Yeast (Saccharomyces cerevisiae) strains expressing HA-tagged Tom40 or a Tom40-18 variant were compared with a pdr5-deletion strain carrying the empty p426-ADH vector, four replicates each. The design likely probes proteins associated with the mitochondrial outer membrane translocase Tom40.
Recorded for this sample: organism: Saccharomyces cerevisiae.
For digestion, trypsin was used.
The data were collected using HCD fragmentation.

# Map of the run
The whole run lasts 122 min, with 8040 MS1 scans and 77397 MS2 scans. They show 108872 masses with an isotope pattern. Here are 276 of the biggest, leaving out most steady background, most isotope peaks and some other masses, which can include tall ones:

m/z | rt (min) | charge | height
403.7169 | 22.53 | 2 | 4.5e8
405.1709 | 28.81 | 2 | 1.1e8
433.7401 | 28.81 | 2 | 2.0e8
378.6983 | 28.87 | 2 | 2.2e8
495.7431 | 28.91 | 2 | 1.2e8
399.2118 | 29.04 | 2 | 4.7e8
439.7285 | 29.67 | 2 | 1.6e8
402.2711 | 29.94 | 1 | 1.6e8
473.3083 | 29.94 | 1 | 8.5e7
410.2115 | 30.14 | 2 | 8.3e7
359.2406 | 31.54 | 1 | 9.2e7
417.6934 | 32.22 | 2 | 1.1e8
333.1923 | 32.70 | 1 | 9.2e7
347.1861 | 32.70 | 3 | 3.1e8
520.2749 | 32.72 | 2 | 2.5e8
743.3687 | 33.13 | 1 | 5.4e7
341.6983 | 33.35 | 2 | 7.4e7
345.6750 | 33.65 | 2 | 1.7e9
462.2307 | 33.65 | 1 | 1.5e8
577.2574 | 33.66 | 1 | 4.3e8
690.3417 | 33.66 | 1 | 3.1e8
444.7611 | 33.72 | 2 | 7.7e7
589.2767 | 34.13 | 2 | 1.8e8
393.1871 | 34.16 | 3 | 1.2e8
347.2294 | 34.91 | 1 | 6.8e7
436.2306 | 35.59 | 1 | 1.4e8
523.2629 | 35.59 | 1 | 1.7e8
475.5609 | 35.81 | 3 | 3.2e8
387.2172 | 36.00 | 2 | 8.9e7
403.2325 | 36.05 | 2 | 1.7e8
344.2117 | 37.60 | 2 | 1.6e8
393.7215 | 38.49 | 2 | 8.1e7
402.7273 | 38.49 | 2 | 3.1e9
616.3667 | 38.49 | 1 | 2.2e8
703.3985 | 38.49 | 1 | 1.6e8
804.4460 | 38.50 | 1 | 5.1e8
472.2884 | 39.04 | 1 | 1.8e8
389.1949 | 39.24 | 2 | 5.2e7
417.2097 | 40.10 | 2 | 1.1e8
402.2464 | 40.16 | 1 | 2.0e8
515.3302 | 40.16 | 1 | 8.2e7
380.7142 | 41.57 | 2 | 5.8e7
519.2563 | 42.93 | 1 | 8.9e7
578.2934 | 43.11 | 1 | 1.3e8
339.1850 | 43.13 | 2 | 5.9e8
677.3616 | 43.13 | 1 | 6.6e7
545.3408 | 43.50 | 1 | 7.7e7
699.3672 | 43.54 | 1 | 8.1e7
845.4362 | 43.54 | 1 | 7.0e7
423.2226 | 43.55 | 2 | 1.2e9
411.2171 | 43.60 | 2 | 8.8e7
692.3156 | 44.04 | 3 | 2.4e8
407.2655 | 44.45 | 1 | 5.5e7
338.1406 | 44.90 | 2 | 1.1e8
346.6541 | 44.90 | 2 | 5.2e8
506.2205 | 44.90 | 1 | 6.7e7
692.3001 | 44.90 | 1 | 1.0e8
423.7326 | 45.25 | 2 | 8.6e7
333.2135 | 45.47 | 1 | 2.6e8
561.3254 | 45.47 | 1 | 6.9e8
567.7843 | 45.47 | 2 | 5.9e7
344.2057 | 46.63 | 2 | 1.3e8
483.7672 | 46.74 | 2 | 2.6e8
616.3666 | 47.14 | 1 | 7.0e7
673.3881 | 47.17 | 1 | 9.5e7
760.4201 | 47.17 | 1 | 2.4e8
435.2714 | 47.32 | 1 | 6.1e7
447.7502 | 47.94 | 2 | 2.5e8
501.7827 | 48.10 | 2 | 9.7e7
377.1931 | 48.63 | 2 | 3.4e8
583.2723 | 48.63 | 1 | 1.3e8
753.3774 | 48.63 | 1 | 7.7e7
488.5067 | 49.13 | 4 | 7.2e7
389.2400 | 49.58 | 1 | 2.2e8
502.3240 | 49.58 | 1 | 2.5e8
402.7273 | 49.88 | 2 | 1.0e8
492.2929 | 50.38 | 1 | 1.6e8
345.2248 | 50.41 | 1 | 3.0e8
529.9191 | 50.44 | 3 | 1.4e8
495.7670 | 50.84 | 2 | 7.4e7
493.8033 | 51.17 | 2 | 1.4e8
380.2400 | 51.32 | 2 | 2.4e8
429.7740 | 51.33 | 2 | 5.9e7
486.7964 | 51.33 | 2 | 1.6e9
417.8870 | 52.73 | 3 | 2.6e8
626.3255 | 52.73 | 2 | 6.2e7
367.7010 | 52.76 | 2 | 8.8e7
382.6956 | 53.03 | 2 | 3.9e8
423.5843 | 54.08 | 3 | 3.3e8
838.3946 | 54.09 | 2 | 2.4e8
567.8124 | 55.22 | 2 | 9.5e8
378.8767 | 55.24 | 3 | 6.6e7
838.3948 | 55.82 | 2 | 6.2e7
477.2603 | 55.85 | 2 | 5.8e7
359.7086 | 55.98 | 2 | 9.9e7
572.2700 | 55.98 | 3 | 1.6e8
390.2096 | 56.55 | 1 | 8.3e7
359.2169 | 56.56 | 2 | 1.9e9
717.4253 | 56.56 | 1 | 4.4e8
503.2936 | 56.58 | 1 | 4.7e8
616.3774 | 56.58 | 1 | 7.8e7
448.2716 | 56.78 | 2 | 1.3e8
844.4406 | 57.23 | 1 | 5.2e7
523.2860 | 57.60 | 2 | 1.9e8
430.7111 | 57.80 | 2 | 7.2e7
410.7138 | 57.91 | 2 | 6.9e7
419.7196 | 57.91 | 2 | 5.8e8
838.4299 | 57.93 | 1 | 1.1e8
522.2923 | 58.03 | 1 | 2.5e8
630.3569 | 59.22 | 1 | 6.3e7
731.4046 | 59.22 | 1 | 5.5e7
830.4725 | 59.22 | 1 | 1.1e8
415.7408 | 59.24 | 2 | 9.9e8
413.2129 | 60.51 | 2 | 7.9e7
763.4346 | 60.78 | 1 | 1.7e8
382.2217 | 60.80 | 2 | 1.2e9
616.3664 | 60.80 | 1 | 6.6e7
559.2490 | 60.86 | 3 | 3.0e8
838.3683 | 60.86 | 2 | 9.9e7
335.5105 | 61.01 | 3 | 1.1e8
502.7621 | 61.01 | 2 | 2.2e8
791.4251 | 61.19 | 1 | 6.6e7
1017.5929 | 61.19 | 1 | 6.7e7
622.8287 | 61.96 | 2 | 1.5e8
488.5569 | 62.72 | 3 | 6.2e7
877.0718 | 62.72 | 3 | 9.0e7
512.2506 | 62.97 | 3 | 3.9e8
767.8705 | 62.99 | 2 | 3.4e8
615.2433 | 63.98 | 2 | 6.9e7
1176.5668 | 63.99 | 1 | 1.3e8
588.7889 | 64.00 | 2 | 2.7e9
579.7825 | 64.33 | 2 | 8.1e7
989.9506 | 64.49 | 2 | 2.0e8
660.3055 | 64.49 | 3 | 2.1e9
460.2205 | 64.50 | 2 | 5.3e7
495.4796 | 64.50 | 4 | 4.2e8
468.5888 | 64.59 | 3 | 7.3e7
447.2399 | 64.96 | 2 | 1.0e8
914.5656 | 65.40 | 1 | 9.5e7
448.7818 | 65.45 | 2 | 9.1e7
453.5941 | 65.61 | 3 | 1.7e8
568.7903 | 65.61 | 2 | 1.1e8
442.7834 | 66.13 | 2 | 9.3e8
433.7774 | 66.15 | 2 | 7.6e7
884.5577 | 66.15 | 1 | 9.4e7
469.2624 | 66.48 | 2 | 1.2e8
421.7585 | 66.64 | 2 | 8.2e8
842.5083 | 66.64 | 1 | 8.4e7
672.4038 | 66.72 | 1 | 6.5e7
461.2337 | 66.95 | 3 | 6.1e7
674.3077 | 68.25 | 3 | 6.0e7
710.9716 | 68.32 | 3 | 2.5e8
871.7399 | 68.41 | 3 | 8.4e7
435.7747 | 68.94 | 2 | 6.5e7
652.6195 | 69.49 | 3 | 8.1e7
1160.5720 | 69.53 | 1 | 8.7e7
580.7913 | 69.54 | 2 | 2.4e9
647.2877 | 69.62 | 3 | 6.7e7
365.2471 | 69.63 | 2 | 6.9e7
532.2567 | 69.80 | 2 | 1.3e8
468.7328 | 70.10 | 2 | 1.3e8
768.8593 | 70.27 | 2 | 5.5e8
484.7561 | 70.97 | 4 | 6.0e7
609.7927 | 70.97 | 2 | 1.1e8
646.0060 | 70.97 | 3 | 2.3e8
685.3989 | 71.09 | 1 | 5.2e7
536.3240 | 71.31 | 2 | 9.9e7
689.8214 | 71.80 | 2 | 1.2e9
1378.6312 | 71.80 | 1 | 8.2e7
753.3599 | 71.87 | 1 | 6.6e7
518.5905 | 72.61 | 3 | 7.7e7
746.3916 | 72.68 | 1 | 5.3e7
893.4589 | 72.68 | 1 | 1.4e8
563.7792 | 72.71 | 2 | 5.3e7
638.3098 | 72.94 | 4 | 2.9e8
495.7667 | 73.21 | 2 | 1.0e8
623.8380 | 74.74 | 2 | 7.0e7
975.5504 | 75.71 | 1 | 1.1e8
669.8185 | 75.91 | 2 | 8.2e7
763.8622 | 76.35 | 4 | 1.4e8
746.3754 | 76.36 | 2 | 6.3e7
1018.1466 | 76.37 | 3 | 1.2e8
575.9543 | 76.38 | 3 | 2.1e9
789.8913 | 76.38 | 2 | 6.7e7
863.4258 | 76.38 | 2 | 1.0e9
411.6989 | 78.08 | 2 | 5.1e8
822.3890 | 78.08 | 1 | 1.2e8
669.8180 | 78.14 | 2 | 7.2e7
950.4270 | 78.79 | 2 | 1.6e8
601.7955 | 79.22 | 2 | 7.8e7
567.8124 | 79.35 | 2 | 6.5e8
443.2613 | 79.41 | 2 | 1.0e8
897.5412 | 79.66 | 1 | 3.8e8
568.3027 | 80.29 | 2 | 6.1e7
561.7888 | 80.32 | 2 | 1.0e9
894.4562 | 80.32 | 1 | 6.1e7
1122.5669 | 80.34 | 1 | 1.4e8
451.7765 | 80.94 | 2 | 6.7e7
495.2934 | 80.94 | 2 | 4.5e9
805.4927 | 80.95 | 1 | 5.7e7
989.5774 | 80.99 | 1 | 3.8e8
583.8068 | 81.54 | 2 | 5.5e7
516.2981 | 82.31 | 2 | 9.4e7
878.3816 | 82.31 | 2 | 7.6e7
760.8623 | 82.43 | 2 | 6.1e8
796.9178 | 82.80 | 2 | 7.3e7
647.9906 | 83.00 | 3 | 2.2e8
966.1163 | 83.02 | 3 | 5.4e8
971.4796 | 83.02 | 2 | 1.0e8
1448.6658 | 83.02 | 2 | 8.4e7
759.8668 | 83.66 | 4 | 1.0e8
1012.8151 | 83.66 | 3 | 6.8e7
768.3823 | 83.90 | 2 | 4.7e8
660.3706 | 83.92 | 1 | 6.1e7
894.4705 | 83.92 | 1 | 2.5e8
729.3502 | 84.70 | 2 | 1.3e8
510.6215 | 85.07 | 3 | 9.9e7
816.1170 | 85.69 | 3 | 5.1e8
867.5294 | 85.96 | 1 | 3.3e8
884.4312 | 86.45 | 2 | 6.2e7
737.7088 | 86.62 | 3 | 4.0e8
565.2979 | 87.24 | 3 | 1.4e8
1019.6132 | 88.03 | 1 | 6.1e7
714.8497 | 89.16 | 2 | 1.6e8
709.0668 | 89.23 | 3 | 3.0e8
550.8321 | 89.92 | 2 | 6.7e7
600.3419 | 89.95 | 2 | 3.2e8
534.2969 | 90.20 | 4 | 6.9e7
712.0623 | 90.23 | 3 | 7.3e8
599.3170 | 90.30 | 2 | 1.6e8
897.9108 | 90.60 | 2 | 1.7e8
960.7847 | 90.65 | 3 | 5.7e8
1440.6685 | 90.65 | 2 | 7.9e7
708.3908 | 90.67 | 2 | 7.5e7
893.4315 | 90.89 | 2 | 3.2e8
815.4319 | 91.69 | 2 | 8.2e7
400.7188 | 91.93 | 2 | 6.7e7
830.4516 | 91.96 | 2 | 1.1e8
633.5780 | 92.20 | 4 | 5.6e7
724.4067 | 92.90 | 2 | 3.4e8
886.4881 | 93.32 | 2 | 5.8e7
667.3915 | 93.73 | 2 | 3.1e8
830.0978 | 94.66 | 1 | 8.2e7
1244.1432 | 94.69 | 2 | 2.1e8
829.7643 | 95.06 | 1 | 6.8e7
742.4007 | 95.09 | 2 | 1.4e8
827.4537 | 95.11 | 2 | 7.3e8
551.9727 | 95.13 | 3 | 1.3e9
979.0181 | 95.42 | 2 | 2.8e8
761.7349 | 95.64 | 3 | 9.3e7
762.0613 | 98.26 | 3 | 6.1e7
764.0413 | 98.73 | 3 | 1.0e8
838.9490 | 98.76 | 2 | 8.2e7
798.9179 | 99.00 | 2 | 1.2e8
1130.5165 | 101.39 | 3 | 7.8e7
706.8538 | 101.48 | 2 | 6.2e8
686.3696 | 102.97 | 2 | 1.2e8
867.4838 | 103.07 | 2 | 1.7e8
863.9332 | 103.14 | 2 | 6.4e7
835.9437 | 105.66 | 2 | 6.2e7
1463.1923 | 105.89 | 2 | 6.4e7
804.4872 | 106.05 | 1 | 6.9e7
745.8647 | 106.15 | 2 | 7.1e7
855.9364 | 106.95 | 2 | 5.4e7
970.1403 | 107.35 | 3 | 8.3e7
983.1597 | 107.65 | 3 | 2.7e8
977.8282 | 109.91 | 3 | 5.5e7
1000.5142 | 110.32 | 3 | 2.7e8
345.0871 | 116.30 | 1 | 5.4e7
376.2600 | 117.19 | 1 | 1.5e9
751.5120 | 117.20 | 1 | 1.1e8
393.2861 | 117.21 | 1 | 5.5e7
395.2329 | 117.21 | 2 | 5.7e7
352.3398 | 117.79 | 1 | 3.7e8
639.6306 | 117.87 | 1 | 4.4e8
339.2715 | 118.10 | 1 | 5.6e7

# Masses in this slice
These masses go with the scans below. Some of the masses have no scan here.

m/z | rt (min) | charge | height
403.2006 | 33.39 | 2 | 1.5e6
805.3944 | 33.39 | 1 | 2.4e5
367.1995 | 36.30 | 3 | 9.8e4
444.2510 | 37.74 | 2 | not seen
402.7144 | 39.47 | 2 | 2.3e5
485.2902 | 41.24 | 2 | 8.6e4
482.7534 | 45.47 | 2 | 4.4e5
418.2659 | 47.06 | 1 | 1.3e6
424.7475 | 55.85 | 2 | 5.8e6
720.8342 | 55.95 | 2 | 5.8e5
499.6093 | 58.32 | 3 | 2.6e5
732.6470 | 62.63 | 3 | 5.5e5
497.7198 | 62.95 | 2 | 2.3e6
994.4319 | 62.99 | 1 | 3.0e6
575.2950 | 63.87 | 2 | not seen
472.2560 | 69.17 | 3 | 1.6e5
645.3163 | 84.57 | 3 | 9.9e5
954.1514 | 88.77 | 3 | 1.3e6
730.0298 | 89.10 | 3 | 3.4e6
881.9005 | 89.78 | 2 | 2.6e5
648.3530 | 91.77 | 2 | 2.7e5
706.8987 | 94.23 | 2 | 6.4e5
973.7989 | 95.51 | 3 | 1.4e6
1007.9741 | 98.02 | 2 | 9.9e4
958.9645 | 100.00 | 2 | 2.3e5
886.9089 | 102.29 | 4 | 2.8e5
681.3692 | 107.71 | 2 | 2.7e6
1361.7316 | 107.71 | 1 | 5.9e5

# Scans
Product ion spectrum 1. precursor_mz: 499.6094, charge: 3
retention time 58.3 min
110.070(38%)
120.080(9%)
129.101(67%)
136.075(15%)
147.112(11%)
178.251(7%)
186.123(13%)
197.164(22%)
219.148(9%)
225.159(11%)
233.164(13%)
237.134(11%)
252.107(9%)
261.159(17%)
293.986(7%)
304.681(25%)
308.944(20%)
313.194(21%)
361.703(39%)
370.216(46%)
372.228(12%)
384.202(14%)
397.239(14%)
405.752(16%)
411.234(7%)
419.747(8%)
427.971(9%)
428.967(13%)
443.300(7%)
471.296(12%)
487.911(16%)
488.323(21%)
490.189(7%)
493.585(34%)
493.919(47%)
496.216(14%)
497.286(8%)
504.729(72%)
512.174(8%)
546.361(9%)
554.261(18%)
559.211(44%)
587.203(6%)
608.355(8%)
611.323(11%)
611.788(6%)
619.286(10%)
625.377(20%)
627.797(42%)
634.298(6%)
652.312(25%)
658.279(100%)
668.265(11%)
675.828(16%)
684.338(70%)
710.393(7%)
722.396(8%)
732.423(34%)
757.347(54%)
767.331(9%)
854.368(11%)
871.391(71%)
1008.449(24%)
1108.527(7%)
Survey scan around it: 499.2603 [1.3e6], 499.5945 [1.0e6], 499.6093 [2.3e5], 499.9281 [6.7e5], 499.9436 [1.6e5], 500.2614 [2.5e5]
Top candidate: KC[+71.0371]SVYIGEGTLKK (prob. 90%)
Peak assignments: 129.101 y1-H2O, 136.075 Y immonium, 147.112 y1, 546.361 y5, 634.298 b5-H2O, 652.312 b5, 732.423 y7

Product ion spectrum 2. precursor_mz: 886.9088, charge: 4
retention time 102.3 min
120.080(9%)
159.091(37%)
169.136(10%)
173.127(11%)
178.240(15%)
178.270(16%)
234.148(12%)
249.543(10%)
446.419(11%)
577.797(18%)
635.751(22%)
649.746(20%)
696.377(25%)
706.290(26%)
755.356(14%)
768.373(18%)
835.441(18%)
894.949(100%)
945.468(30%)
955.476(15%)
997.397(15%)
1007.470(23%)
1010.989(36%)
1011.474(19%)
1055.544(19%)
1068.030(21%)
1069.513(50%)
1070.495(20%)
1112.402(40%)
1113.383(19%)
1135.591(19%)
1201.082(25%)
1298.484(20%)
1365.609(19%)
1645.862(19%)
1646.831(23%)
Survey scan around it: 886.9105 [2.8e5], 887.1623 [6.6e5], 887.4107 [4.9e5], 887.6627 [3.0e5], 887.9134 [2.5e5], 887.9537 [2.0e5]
Top candidate: DM[+15.9949]GGRDEGYDWLIMTPGVGLDDKGDALGQQYR (prob. 90%)
Peak assignments: 159.091 W immonium, 649.746 b11^2, 706.290 b12^2, 768.373 y14^2, 835.441 y7, 894.949 y17^2, 945.468 y18^2, 1007.470 y9, 1010.989 y19^2, 1112.402 b10, 1135.591 y10, 1298.484 b11

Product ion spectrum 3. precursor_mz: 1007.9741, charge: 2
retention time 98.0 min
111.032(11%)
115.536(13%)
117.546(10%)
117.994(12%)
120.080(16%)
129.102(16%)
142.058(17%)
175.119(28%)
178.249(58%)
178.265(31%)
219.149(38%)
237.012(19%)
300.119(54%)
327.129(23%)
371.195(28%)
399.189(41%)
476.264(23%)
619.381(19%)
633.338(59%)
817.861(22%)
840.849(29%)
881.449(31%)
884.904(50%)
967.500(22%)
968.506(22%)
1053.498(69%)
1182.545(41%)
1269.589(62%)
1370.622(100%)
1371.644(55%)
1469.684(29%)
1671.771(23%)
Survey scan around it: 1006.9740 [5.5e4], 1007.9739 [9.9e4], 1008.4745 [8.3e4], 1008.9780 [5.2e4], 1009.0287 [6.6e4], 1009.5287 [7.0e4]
Top candidate: FVPSDVTSEGDTFPFVDR (prob. 99%)
Peak assignments: 120.080 F immonium, 175.119 y1, 219.149 a2, 300.119 internal PSD, 399.189 internal VPSD, 633.338 y5, 881.449 y7, 884.904 y16^2, 1053.498 y9, 1182.545 y10, 1269.589 y11, 1370.622 y12, 1469.684 y13, 1671.771 y15

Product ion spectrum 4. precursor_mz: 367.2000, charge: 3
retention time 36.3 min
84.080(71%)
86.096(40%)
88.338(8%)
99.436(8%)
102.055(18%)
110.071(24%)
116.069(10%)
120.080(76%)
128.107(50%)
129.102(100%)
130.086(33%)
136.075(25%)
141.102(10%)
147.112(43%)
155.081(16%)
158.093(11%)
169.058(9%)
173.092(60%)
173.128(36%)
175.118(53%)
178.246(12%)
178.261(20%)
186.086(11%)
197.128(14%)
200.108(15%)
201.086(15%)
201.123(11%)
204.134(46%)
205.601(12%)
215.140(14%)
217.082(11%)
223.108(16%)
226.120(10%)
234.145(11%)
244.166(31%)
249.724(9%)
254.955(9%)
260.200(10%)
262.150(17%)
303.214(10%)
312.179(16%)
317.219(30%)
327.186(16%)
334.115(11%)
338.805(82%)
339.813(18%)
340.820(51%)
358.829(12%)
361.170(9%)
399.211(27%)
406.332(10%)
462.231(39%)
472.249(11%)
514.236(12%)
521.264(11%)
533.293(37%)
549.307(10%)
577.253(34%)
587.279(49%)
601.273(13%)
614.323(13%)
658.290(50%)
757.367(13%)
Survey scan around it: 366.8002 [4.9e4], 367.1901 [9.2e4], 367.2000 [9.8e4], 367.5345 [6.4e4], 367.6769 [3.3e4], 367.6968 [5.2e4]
Top candidate: KLTVGSDSHR (prob. 99%)
Peak assignments: 84.080 K-NH3 immonium, 86.096 L/I immonium, 110.071 H immonium, 158.093 y1-NH3, 175.118 y1, 200.108 y3^2, 312.179 y2, 399.211 y3, 514.236 y4, 601.273 y5, 658.290 y6, 757.367 y7

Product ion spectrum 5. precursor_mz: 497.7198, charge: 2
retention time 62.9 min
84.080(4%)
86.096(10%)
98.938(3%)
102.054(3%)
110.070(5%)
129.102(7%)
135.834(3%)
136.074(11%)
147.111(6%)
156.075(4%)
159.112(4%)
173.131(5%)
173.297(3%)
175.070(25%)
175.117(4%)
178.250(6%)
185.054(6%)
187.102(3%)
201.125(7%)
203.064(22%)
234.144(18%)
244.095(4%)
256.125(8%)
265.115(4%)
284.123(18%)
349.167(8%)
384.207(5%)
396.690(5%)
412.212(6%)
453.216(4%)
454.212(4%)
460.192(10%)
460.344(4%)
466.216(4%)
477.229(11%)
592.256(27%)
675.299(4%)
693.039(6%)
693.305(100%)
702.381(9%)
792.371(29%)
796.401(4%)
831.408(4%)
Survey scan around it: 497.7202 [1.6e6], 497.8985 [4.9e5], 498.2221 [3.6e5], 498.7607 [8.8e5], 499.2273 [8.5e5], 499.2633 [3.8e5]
Top candidate: DSVTDQDSK (prob. 99%)
Peak assignments: 84.080 K-NH3 immonium, 129.102 y1-H2O, 147.111 y1, 175.070 a2, 185.054 b2-H2O, 201.125 internal VT, 203.064 b2, 234.144 y2, 284.123 b3-H2O, 349.167 y3, 396.690 y7^2, 477.229 y4, 592.256 y5, 675.299 y6-H2O, 693.305 y6, 792.371 y7

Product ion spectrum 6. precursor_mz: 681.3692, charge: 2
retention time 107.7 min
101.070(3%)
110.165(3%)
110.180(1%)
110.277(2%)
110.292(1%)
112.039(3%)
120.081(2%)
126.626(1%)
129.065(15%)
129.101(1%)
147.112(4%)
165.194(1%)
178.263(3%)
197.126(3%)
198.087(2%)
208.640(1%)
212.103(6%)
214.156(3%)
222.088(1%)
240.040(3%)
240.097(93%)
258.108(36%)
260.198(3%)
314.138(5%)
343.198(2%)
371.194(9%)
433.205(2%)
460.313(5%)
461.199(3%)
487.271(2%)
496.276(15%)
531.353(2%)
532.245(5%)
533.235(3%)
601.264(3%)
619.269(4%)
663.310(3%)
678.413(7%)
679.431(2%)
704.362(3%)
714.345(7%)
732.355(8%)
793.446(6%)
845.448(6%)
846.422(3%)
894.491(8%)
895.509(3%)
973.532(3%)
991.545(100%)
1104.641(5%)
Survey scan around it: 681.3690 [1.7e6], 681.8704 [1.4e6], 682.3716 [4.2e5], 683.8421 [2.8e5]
Top candidate: [+42.0106]-SQLPTDFASLIK (prob. 99%)
Peak assignments: 101.070 Q immonium, 120.081 F immonium, 129.101 y1-H2O, 147.112 y1, 240.097 b2-H2O, 258.108 b2, 260.198 y2, 343.198 a3, 371.194 b3, 460.313 y4, 487.271 y9-H2O^2, 496.276 y9^2, 531.353 y5, 619.269 internal PTDFAS, 678.413 y6, 793.446 y7, 894.491 y8, 973.532 y9-H2O, 991.545 y9, 1104.641 y10

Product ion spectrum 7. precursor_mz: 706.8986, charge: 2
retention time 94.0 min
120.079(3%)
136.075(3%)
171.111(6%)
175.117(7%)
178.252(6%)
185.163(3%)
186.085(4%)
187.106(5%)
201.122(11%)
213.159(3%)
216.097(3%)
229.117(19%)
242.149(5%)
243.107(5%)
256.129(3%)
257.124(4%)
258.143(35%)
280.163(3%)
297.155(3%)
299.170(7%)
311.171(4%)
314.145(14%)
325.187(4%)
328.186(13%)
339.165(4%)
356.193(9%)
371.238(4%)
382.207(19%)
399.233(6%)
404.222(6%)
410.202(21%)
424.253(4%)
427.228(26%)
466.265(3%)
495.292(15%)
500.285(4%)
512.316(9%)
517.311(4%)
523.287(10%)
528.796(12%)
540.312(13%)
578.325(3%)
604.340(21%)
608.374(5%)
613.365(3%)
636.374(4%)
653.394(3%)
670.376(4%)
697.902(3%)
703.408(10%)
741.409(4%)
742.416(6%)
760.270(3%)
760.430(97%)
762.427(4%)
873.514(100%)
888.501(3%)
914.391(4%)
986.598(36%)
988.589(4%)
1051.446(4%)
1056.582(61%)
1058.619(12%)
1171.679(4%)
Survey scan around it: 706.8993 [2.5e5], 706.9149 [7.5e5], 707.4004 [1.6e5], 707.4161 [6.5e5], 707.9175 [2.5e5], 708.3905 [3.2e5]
Top candidate: SGLVPAQFIEPVR (prob. 99%)
Peak assignments: 120.079 F immonium, 175.117 y1, 258.143 b3, 297.155 internal PAQ, 371.238 y3, 500.285 y4, 528.796 y9^2, 578.325 y10^2, 613.365 y5, 697.902 p-H2O^2, 742.416 y6-H2O, 760.430 y6, 888.501 y7, 1056.582 y9

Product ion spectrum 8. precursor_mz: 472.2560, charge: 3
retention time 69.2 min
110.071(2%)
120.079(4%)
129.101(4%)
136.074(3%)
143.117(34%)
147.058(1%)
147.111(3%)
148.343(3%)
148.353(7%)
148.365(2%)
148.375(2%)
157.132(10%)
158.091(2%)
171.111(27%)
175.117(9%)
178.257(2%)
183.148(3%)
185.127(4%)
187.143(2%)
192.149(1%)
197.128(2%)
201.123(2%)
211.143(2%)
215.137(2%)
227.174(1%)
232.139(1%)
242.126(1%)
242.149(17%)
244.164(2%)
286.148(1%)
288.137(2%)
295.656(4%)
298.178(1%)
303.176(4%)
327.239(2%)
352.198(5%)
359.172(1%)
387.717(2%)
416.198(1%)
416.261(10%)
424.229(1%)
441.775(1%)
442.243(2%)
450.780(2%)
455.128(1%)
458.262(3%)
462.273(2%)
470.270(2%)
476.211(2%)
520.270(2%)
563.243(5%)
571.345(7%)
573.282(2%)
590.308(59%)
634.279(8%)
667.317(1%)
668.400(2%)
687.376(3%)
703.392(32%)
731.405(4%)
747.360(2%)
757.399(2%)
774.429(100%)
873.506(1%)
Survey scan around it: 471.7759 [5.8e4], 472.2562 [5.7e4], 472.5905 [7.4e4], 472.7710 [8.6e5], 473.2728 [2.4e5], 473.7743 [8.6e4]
Top candidate: KTDIIPIASGEDR (prob. 90%)
Peak assignments: 158.091 y1-NH3, 175.117 y1, 458.262 b4, 470.270 b9^2, 476.211 y4, 563.243 y5, 571.345 b5, 634.279 y6, 668.400 b6, 747.360 y7

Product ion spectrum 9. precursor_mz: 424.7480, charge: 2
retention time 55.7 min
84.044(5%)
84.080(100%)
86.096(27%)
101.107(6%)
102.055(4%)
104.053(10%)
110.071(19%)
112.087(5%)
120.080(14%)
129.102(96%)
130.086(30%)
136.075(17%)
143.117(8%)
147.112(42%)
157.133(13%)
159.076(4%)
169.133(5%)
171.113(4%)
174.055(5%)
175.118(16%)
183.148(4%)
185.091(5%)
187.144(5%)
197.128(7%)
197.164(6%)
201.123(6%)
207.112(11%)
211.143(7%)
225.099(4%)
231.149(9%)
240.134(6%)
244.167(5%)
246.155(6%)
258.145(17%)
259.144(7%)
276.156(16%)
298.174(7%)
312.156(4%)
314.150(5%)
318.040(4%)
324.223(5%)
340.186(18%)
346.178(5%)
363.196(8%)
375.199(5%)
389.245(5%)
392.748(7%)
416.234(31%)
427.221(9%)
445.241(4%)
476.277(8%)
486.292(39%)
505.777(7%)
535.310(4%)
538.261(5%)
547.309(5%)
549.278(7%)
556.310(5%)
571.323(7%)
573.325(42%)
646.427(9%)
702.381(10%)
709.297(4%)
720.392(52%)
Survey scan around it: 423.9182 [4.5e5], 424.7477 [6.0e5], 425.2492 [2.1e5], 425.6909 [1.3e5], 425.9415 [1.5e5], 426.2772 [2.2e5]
Top candidate: KFSPLEK (prob. 99%)
Peak assignments: 84.044 E-H2O immonium, 84.080 K-NH3 immonium, 86.096 L/I immonium, 101.107 a1, 102.055 E immonium, 120.080 F immonium, 129.102 y1-H2O, 130.086 y1-NH3, 147.112 y1, 183.148 internal PL-CO, 185.091 internal SP, 211.143 internal PL, 258.145 y2-H2O, 259.144 b2-NH3, 276.156 y2, 298.174 internal SPL, 340.186 internal PLE, 346.178 b3-NH3, 363.196 b3, 389.245 y3, 416.234 p-NH3^2, 427.221 internal SPLE, 445.241 internal FSPL, 486.292 y4, 556.310 b5-NH3, 573.325 y5, 702.381 b6, 720.392 y6

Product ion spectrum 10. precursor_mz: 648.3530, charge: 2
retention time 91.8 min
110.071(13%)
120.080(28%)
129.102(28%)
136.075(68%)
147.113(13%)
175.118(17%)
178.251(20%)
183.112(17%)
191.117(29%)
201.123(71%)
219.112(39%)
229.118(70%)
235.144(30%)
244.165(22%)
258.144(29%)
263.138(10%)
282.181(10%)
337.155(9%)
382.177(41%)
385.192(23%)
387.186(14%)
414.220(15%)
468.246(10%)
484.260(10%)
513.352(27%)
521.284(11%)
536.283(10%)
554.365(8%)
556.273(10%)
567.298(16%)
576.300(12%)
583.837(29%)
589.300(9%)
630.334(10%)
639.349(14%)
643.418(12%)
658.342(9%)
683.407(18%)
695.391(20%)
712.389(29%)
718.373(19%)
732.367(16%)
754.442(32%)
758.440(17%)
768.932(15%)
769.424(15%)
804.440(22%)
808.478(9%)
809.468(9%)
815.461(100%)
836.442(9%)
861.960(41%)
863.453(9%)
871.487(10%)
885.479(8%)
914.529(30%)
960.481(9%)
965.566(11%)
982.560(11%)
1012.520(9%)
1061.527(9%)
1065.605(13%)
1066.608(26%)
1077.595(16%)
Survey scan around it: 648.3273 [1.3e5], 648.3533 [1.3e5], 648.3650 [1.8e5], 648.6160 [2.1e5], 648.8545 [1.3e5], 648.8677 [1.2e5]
Top candidate: AFYVGN[+0.9840]GLNVIK (prob. 95%)
Peak assignments: 120.080 F immonium, 129.102 y1-H2O, 136.075 Y immonium, 147.113 y1, 191.117 a2, 219.112 b2, 382.177 b3, 639.349 p-H2O^2, 643.418 y6, 758.440 y7, 815.461 y8, 914.529 y9, 1077.595 y10

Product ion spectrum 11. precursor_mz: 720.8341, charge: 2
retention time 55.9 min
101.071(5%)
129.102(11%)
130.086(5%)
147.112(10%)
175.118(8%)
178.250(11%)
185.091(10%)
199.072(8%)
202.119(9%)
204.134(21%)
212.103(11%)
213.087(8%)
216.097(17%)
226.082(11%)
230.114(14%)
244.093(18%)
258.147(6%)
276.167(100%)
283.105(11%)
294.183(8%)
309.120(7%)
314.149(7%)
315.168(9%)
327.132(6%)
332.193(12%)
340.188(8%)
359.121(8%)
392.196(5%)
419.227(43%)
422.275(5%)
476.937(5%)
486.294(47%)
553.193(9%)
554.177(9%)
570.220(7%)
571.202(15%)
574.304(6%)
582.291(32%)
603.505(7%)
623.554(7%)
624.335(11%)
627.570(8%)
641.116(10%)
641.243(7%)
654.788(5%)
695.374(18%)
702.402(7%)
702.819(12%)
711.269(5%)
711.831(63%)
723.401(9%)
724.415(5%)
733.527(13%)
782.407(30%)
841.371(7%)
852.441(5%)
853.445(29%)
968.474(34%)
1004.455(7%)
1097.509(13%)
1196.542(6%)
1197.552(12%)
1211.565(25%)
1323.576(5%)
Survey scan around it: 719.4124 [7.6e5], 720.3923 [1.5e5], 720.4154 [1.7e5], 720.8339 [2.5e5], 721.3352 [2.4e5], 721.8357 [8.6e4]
Top candidate: QTNEDASLYSQGK (prob. 99%)
Peak assignments: 101.071 a1, 129.102 y1-H2O, 130.086 y1-NH3, 147.112 y1, 202.119 a2, 204.134 y2, 212.103 b2-H2O, 213.087 b2-NH3, 216.097 internal TN, 226.082 internal NE-H2O, 230.114 b2, 244.093 internal NE, 315.168 y3-NH3, 327.132 b3-NH3, 332.193 y3, 359.121 internal NED, 419.227 y4, 570.220 b5-H2O, 571.202 b5-NH3, 582.291 y5, 695.374 y6, 711.831 p-H2O^2, 782.407 y7, 841.371 b8-H2O, 853.445 y8, 968.474 y9, 1097.509 y10, 1211.565 y11

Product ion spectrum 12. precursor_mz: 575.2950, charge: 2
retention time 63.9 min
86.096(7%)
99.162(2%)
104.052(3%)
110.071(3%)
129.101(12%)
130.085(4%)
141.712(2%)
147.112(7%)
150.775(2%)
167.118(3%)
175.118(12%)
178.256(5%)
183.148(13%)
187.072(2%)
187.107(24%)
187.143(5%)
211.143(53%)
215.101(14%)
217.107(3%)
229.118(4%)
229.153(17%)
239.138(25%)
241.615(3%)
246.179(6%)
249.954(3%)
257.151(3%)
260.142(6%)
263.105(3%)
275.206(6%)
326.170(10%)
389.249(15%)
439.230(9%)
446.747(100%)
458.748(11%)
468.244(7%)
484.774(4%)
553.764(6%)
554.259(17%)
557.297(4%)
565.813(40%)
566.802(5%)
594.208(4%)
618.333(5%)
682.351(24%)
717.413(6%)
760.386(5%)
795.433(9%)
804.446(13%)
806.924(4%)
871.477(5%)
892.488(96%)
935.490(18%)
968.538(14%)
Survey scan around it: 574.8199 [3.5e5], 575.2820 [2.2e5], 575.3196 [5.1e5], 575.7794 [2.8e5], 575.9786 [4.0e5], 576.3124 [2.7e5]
Top candidate: DVMSVDIDKK (prob. 95%)
Peak assignments: 86.096 L/I immonium, 104.052 M immonium, 129.101 y1-H2O, 130.085 y1-NH3, 147.112 y1, 187.107 a2, 215.101 b2, 275.206 y2, 468.244 y8^2, 618.333 y5, 717.413 y6, 804.446 y7, 935.490 y8

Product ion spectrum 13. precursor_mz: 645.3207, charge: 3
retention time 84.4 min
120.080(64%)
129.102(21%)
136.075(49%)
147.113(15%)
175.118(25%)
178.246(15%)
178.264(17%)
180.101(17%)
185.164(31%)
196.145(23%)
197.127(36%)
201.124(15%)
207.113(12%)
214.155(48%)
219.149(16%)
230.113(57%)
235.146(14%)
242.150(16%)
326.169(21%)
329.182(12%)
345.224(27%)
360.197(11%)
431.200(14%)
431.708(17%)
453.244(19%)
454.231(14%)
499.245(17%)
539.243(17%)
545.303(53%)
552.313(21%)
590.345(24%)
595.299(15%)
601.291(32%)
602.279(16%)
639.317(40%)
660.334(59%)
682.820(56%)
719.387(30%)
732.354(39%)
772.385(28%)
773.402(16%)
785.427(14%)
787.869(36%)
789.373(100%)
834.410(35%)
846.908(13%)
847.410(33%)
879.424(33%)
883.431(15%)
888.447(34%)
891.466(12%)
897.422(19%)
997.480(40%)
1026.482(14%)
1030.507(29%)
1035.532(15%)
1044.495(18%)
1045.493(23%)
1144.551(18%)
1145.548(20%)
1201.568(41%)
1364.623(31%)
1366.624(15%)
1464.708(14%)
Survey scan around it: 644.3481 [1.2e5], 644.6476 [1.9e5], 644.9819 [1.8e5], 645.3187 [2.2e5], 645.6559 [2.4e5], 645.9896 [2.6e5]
Top candidate: QITQVYGFYDEC[+71.0371]LRK (prob. 90%)
Peak assignments: 120.080 F immonium, 129.102 y1-H2O, 136.075 Y immonium, 147.113 y1, 214.155 a2, 230.113 internal TQ, 242.150 b2, 326.169 b3-NH3, 329.182 internal TQV, 360.197 y5^2, 453.244 b4-H2O, 454.231 b4-NH3, 499.245 y7^2, 552.313 b5-H2O, 590.345 y4, 601.291 y9^2, 639.317 p-H2O^3, 682.820 y10^2, 719.387 y5, 732.354 y11^2, 787.869 y12-NH3^2, 834.410 y6, 846.908 y13^2, 997.480 y7, 1144.551 y8, 1145.548 y8 13C, 1201.568 y9, 1364.623 y10

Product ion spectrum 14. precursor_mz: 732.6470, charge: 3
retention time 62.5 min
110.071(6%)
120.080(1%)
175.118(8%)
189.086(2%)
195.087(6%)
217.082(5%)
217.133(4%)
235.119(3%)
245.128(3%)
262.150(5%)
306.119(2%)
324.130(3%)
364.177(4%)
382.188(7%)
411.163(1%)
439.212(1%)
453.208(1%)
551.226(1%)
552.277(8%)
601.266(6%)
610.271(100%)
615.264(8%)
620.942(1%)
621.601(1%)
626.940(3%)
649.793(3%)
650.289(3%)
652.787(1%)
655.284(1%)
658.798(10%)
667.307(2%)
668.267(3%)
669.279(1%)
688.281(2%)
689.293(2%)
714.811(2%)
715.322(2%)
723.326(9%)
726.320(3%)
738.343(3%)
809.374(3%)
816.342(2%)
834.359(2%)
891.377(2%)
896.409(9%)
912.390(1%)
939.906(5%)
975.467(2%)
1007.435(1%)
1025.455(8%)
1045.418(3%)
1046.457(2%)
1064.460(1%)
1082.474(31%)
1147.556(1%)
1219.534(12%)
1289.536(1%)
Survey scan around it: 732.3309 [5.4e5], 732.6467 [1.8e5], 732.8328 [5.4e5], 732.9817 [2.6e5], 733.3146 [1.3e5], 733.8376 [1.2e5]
Top candidate: SETPNSEFSSNSLQHC[+71.0371]N[+0.9840]SR (prob. 90%)
Peak assignments: 110.071 H immonium, 120.080 F immonium, 175.118 y1, 189.086 a2, 217.082 b2, 262.150 y2, 551.226 y4, 626.940 y16^3, 652.787 y11^2, 688.281 y5, 726.320 y12^2, 816.342 y6, 834.359 y14^2, 891.377 y15^2, 912.390 y7-NH3, 939.906 y16^2

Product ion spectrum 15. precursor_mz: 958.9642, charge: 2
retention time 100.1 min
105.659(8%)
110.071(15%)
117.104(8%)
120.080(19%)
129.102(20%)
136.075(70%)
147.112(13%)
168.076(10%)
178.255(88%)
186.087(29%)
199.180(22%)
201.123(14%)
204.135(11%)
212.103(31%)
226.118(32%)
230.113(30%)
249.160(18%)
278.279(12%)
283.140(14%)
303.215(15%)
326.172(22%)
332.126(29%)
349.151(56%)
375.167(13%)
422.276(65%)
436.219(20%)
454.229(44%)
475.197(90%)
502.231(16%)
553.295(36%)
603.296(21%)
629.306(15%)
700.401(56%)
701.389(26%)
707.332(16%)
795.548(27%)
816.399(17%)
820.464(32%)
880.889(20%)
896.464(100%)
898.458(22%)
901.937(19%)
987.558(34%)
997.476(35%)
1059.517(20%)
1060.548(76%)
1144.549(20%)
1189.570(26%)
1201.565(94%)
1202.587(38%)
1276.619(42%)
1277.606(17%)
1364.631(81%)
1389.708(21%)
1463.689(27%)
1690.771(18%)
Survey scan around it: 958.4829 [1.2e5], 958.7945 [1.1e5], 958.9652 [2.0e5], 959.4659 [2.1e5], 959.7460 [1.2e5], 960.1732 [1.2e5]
Compared with scan 13, this peptide measures about 17.03 Da lighter. The peaks in common include scan 13's y1, y7, y8, y9 and y10.
Top candidate: [-17.0265]-QITQVYGFYDEC[+71.0371]LRK (prob. 90%)
Peak assignments: 120.080 F immonium, 129.102 y1-H2O, 136.075 Y immonium, 147.112 y1, 303.215 y2, 326.172 b3, 436.219 b4-H2O, 454.229 b4, 553.295 b5, 701.389 y5-H2O, 816.399 y6-H2O, 997.476 y7, 1144.549 y8, 1201.565 y9, 1364.631 y10, 1463.689 y11

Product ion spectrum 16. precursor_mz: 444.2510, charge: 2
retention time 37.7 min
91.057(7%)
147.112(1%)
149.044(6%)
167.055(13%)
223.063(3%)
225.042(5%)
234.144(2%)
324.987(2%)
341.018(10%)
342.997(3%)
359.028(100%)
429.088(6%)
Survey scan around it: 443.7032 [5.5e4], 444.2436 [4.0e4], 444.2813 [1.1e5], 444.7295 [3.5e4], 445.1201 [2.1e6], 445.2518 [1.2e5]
Top candidate: VDQELKR (prob. 60%)
Peak assignments: nothing assigned

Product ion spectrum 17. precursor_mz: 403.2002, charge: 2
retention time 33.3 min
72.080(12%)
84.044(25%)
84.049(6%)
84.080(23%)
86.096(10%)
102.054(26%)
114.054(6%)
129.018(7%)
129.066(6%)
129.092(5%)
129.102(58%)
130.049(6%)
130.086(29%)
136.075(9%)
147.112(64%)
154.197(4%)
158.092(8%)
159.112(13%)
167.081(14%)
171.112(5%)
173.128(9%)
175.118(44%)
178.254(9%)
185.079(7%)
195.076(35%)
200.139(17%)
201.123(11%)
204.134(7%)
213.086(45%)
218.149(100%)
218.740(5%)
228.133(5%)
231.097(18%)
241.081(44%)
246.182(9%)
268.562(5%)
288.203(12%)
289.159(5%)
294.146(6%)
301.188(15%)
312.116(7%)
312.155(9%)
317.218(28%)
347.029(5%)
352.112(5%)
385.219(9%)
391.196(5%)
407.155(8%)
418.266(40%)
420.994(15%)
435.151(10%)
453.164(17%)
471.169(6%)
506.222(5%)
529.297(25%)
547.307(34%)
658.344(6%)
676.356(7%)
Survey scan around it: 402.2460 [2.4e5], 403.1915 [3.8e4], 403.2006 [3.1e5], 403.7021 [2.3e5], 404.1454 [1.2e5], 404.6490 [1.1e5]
Top candidate: EEETVAK (prob. 99%)
Peak assignments: 72.080 V immonium, 84.044 E-H2O immonium, 84.080 K-NH3 immonium, 102.054 a1, 129.102 y1-H2O, 130.086 y1-NH3, 147.112 y1, 171.112 internal VA, 200.139 y2-H2O, 201.123 y2-NH3, 218.149 y2, 231.097 a2, 241.081 b2-H2O, 317.218 y3, 418.266 y4, 471.169 b4-H2O, 529.297 y5-H2O, 547.307 y5, 658.344 y6-H2O, 676.356 y6

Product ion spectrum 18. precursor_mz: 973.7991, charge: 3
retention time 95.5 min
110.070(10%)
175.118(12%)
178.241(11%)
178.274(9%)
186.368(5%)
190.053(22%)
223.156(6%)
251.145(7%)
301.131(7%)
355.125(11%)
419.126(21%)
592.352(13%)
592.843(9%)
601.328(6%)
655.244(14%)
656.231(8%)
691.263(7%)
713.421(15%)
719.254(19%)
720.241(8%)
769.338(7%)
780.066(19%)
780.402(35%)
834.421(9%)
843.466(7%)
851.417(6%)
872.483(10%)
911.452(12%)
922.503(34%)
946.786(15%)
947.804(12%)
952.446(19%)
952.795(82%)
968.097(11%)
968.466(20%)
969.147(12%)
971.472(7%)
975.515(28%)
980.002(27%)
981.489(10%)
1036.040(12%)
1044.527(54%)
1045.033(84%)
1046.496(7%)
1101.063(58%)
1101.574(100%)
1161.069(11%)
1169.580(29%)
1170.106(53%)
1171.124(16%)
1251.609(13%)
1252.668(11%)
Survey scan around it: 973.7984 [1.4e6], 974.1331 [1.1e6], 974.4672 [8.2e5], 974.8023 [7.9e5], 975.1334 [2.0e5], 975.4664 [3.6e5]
Top candidate: [+42.0106]-M[+15.9949]NDYHLEDTTSELEALRLENAQLR (prob. 90%)
Peak assignments: 110.070 H immonium, 175.118 y1, 190.053 b1, 355.125 b3-CH4SO, 419.126 b3, 592.352 y10^2, 655.244 b5-CH4SO, 713.421 y12^2, 719.254 b5, 834.421 y21^3, 843.466 y7, 922.503 y16^2, 980.002 y17^2, 1044.527 y18^2, 1045.033 y18^2 13C, 1101.063 y19^2, 1101.574 y19^2 13C, 1161.069 y20-NH3^2

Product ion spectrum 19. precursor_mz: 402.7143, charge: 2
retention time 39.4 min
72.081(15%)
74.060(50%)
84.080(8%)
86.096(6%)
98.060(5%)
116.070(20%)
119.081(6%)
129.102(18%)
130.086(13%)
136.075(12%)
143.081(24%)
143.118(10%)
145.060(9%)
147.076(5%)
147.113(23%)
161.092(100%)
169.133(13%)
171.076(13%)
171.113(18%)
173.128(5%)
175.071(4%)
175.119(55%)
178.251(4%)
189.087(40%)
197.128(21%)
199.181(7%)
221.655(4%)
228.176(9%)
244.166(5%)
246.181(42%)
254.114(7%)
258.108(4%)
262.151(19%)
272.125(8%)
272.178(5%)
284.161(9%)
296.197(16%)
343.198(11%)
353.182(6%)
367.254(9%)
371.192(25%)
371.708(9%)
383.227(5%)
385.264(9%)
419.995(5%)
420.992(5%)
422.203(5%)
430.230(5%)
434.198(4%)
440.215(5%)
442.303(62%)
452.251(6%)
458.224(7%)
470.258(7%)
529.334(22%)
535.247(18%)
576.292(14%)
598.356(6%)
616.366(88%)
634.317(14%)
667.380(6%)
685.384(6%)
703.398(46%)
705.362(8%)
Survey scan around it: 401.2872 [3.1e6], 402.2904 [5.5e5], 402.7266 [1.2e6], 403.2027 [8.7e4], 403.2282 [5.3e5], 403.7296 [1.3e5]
Top candidate: VAVTGDSR (prob. 99%)
Peak assignments: 72.081 V immonium, 74.060 T immonium, 143.118 a2, 171.113 b2, 175.119 y1, 262.151 y2, 353.182 y7^2, 434.198 y4, 535.247 y5, 634.317 y6
Likely interfering peptide: TSSSPVVK, 2+, precursor 402.73. Ions: 147.113 y1, 189.087 b2, 246.181 y2, 442.303 y4, 529.334 y5, 616.366 y6, 703.398 y7

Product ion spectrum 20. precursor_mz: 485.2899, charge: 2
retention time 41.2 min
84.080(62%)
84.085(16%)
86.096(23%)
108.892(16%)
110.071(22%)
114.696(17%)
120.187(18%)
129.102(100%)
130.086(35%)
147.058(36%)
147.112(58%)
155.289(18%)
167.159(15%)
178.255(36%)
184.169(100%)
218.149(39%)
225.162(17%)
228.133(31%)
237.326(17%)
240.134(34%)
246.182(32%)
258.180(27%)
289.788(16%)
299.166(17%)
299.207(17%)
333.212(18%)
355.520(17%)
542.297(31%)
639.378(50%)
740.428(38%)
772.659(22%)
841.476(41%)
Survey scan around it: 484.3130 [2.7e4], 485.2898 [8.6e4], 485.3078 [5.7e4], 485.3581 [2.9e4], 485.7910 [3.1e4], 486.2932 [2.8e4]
Top candidate: KTTPNPIAK (prob. 99%)
Peak assignments: 84.080 K-NH3 immonium, 86.096 L/I immonium, 129.102 y1-H2O, 130.086 y1-NH3, 147.112 y1, 218.149 y2, 542.297 b5, 639.378 y6, 740.428 y7, 841.476 y8

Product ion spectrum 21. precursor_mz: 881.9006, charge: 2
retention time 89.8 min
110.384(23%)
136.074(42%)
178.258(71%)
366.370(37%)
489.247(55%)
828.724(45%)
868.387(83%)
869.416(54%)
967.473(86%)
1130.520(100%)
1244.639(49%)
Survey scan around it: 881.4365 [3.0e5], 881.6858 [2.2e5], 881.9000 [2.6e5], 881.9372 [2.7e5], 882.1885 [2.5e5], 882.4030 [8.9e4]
Top candidate: TTDSDLYVTYDQWR (prob. 60%)
Peak assignments: 136.074 Y immonium, 868.387 y6, 967.473 y7, 1130.520 y8

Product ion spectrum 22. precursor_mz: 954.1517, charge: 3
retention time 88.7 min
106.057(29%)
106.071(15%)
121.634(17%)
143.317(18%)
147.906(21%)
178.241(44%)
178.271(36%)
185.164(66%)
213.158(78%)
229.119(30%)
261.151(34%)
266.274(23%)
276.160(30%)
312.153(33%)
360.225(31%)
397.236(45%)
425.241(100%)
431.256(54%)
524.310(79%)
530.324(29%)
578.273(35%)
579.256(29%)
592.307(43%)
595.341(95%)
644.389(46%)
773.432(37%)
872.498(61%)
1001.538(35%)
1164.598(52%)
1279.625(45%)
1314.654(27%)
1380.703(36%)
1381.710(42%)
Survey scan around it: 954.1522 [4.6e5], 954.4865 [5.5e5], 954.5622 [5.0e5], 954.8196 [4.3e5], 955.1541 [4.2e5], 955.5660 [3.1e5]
Top candidate: IVVM[+15.9949]GNTHTVNANLTDYEVEGVLVEK (prob. 90%)
Peak assignments: 185.164 a2, 213.158 b2, 644.389 y6, 773.432 y7, 872.498 y8, 1001.538 y9, 1164.598 y10, 1279.625 y11

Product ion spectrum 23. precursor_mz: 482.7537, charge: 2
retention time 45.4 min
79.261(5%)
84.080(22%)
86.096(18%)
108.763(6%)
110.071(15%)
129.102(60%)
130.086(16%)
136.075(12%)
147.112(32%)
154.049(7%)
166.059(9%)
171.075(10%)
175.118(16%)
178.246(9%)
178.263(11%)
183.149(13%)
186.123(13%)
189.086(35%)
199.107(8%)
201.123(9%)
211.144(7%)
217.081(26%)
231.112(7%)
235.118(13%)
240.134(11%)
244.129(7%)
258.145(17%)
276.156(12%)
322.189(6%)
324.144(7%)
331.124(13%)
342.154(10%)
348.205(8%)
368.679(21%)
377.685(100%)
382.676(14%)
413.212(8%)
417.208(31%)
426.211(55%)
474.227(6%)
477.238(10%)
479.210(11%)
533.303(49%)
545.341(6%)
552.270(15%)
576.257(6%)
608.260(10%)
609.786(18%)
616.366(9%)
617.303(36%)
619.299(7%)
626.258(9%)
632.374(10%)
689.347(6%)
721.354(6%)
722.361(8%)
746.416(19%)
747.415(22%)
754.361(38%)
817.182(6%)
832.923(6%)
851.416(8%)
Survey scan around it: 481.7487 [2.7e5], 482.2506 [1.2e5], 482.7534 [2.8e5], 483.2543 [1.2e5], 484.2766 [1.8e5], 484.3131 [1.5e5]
Top candidate: LPHGFHEK (prob. 99%)
Peak assignments: 84.080 K-NH3 immonium, 86.096 L/I immonium, 110.071 H immonium, 129.102 y1-H2O, 130.086 y1-NH3, 147.112 y1, 183.149 a2, 211.144 b2, 235.118 internal PH, 258.145 y2-H2O, 276.156 y2, 342.154 internal HGF, 348.205 b3, 368.679 y6-H2O^2, 377.685 y6^2, 413.212 y3, 417.208 y7-H2O^2, 426.211 y7^2, 617.303 y5, 689.347 b6, 754.361 y6, 851.416 y7

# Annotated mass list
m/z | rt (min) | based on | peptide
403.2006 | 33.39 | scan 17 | EEETVAK
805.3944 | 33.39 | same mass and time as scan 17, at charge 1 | EEETVAK
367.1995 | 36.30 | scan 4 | KLTVGSDSHR
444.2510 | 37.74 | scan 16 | VDQELKR (uncertain)
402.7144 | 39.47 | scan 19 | VAVTGDSR
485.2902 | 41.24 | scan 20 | KTTPNPIAK
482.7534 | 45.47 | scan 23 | LPHGFHEK
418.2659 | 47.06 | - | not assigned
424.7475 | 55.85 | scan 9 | KFSPLEK
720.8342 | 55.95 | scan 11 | QTNEDASLYSQGK
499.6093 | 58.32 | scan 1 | KC[+71.0371]SVYIGEGTLKK
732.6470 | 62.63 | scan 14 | SETPNSEFSSNSLQHC[+71.0371]N[+0.9840]SR
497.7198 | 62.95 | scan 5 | DSVTDQDSK
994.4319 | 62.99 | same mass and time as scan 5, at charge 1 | DSVTDQDSK
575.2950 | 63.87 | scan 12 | DVMSVDIDKK
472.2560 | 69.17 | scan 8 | KTDIIPIASGEDR
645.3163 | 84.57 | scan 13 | QITQVYGFYDEC[+71.0371]LRK
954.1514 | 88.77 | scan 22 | IVVM[+15.9949]GNTHTVNANLTDYEVEGVLVEK
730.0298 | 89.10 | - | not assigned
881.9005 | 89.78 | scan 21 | TTDSDLYVTYDQWR (uncertain)
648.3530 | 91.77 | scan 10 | AFYVGN[+0.9840]GLNVIK
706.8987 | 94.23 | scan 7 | SGLVPAQFIEPVR
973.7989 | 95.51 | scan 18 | [+42.0106]-M[+15.9949]NDYHLEDTTSELEALRLENAQLR
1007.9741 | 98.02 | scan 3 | FVPSDVTSEGDTFPFVDR
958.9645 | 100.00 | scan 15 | [-17.0265]-QITQVYGFYDEC[+71.0371]LRK
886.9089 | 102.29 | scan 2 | DM[+15.9949]GGRDEGYDWLIMTPGVGLDDKGDALGQQYR
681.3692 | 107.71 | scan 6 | [+42.0106]-SQLPTDFASLIK
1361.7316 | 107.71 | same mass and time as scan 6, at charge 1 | [+42.0106]-SQLPTDFASLIK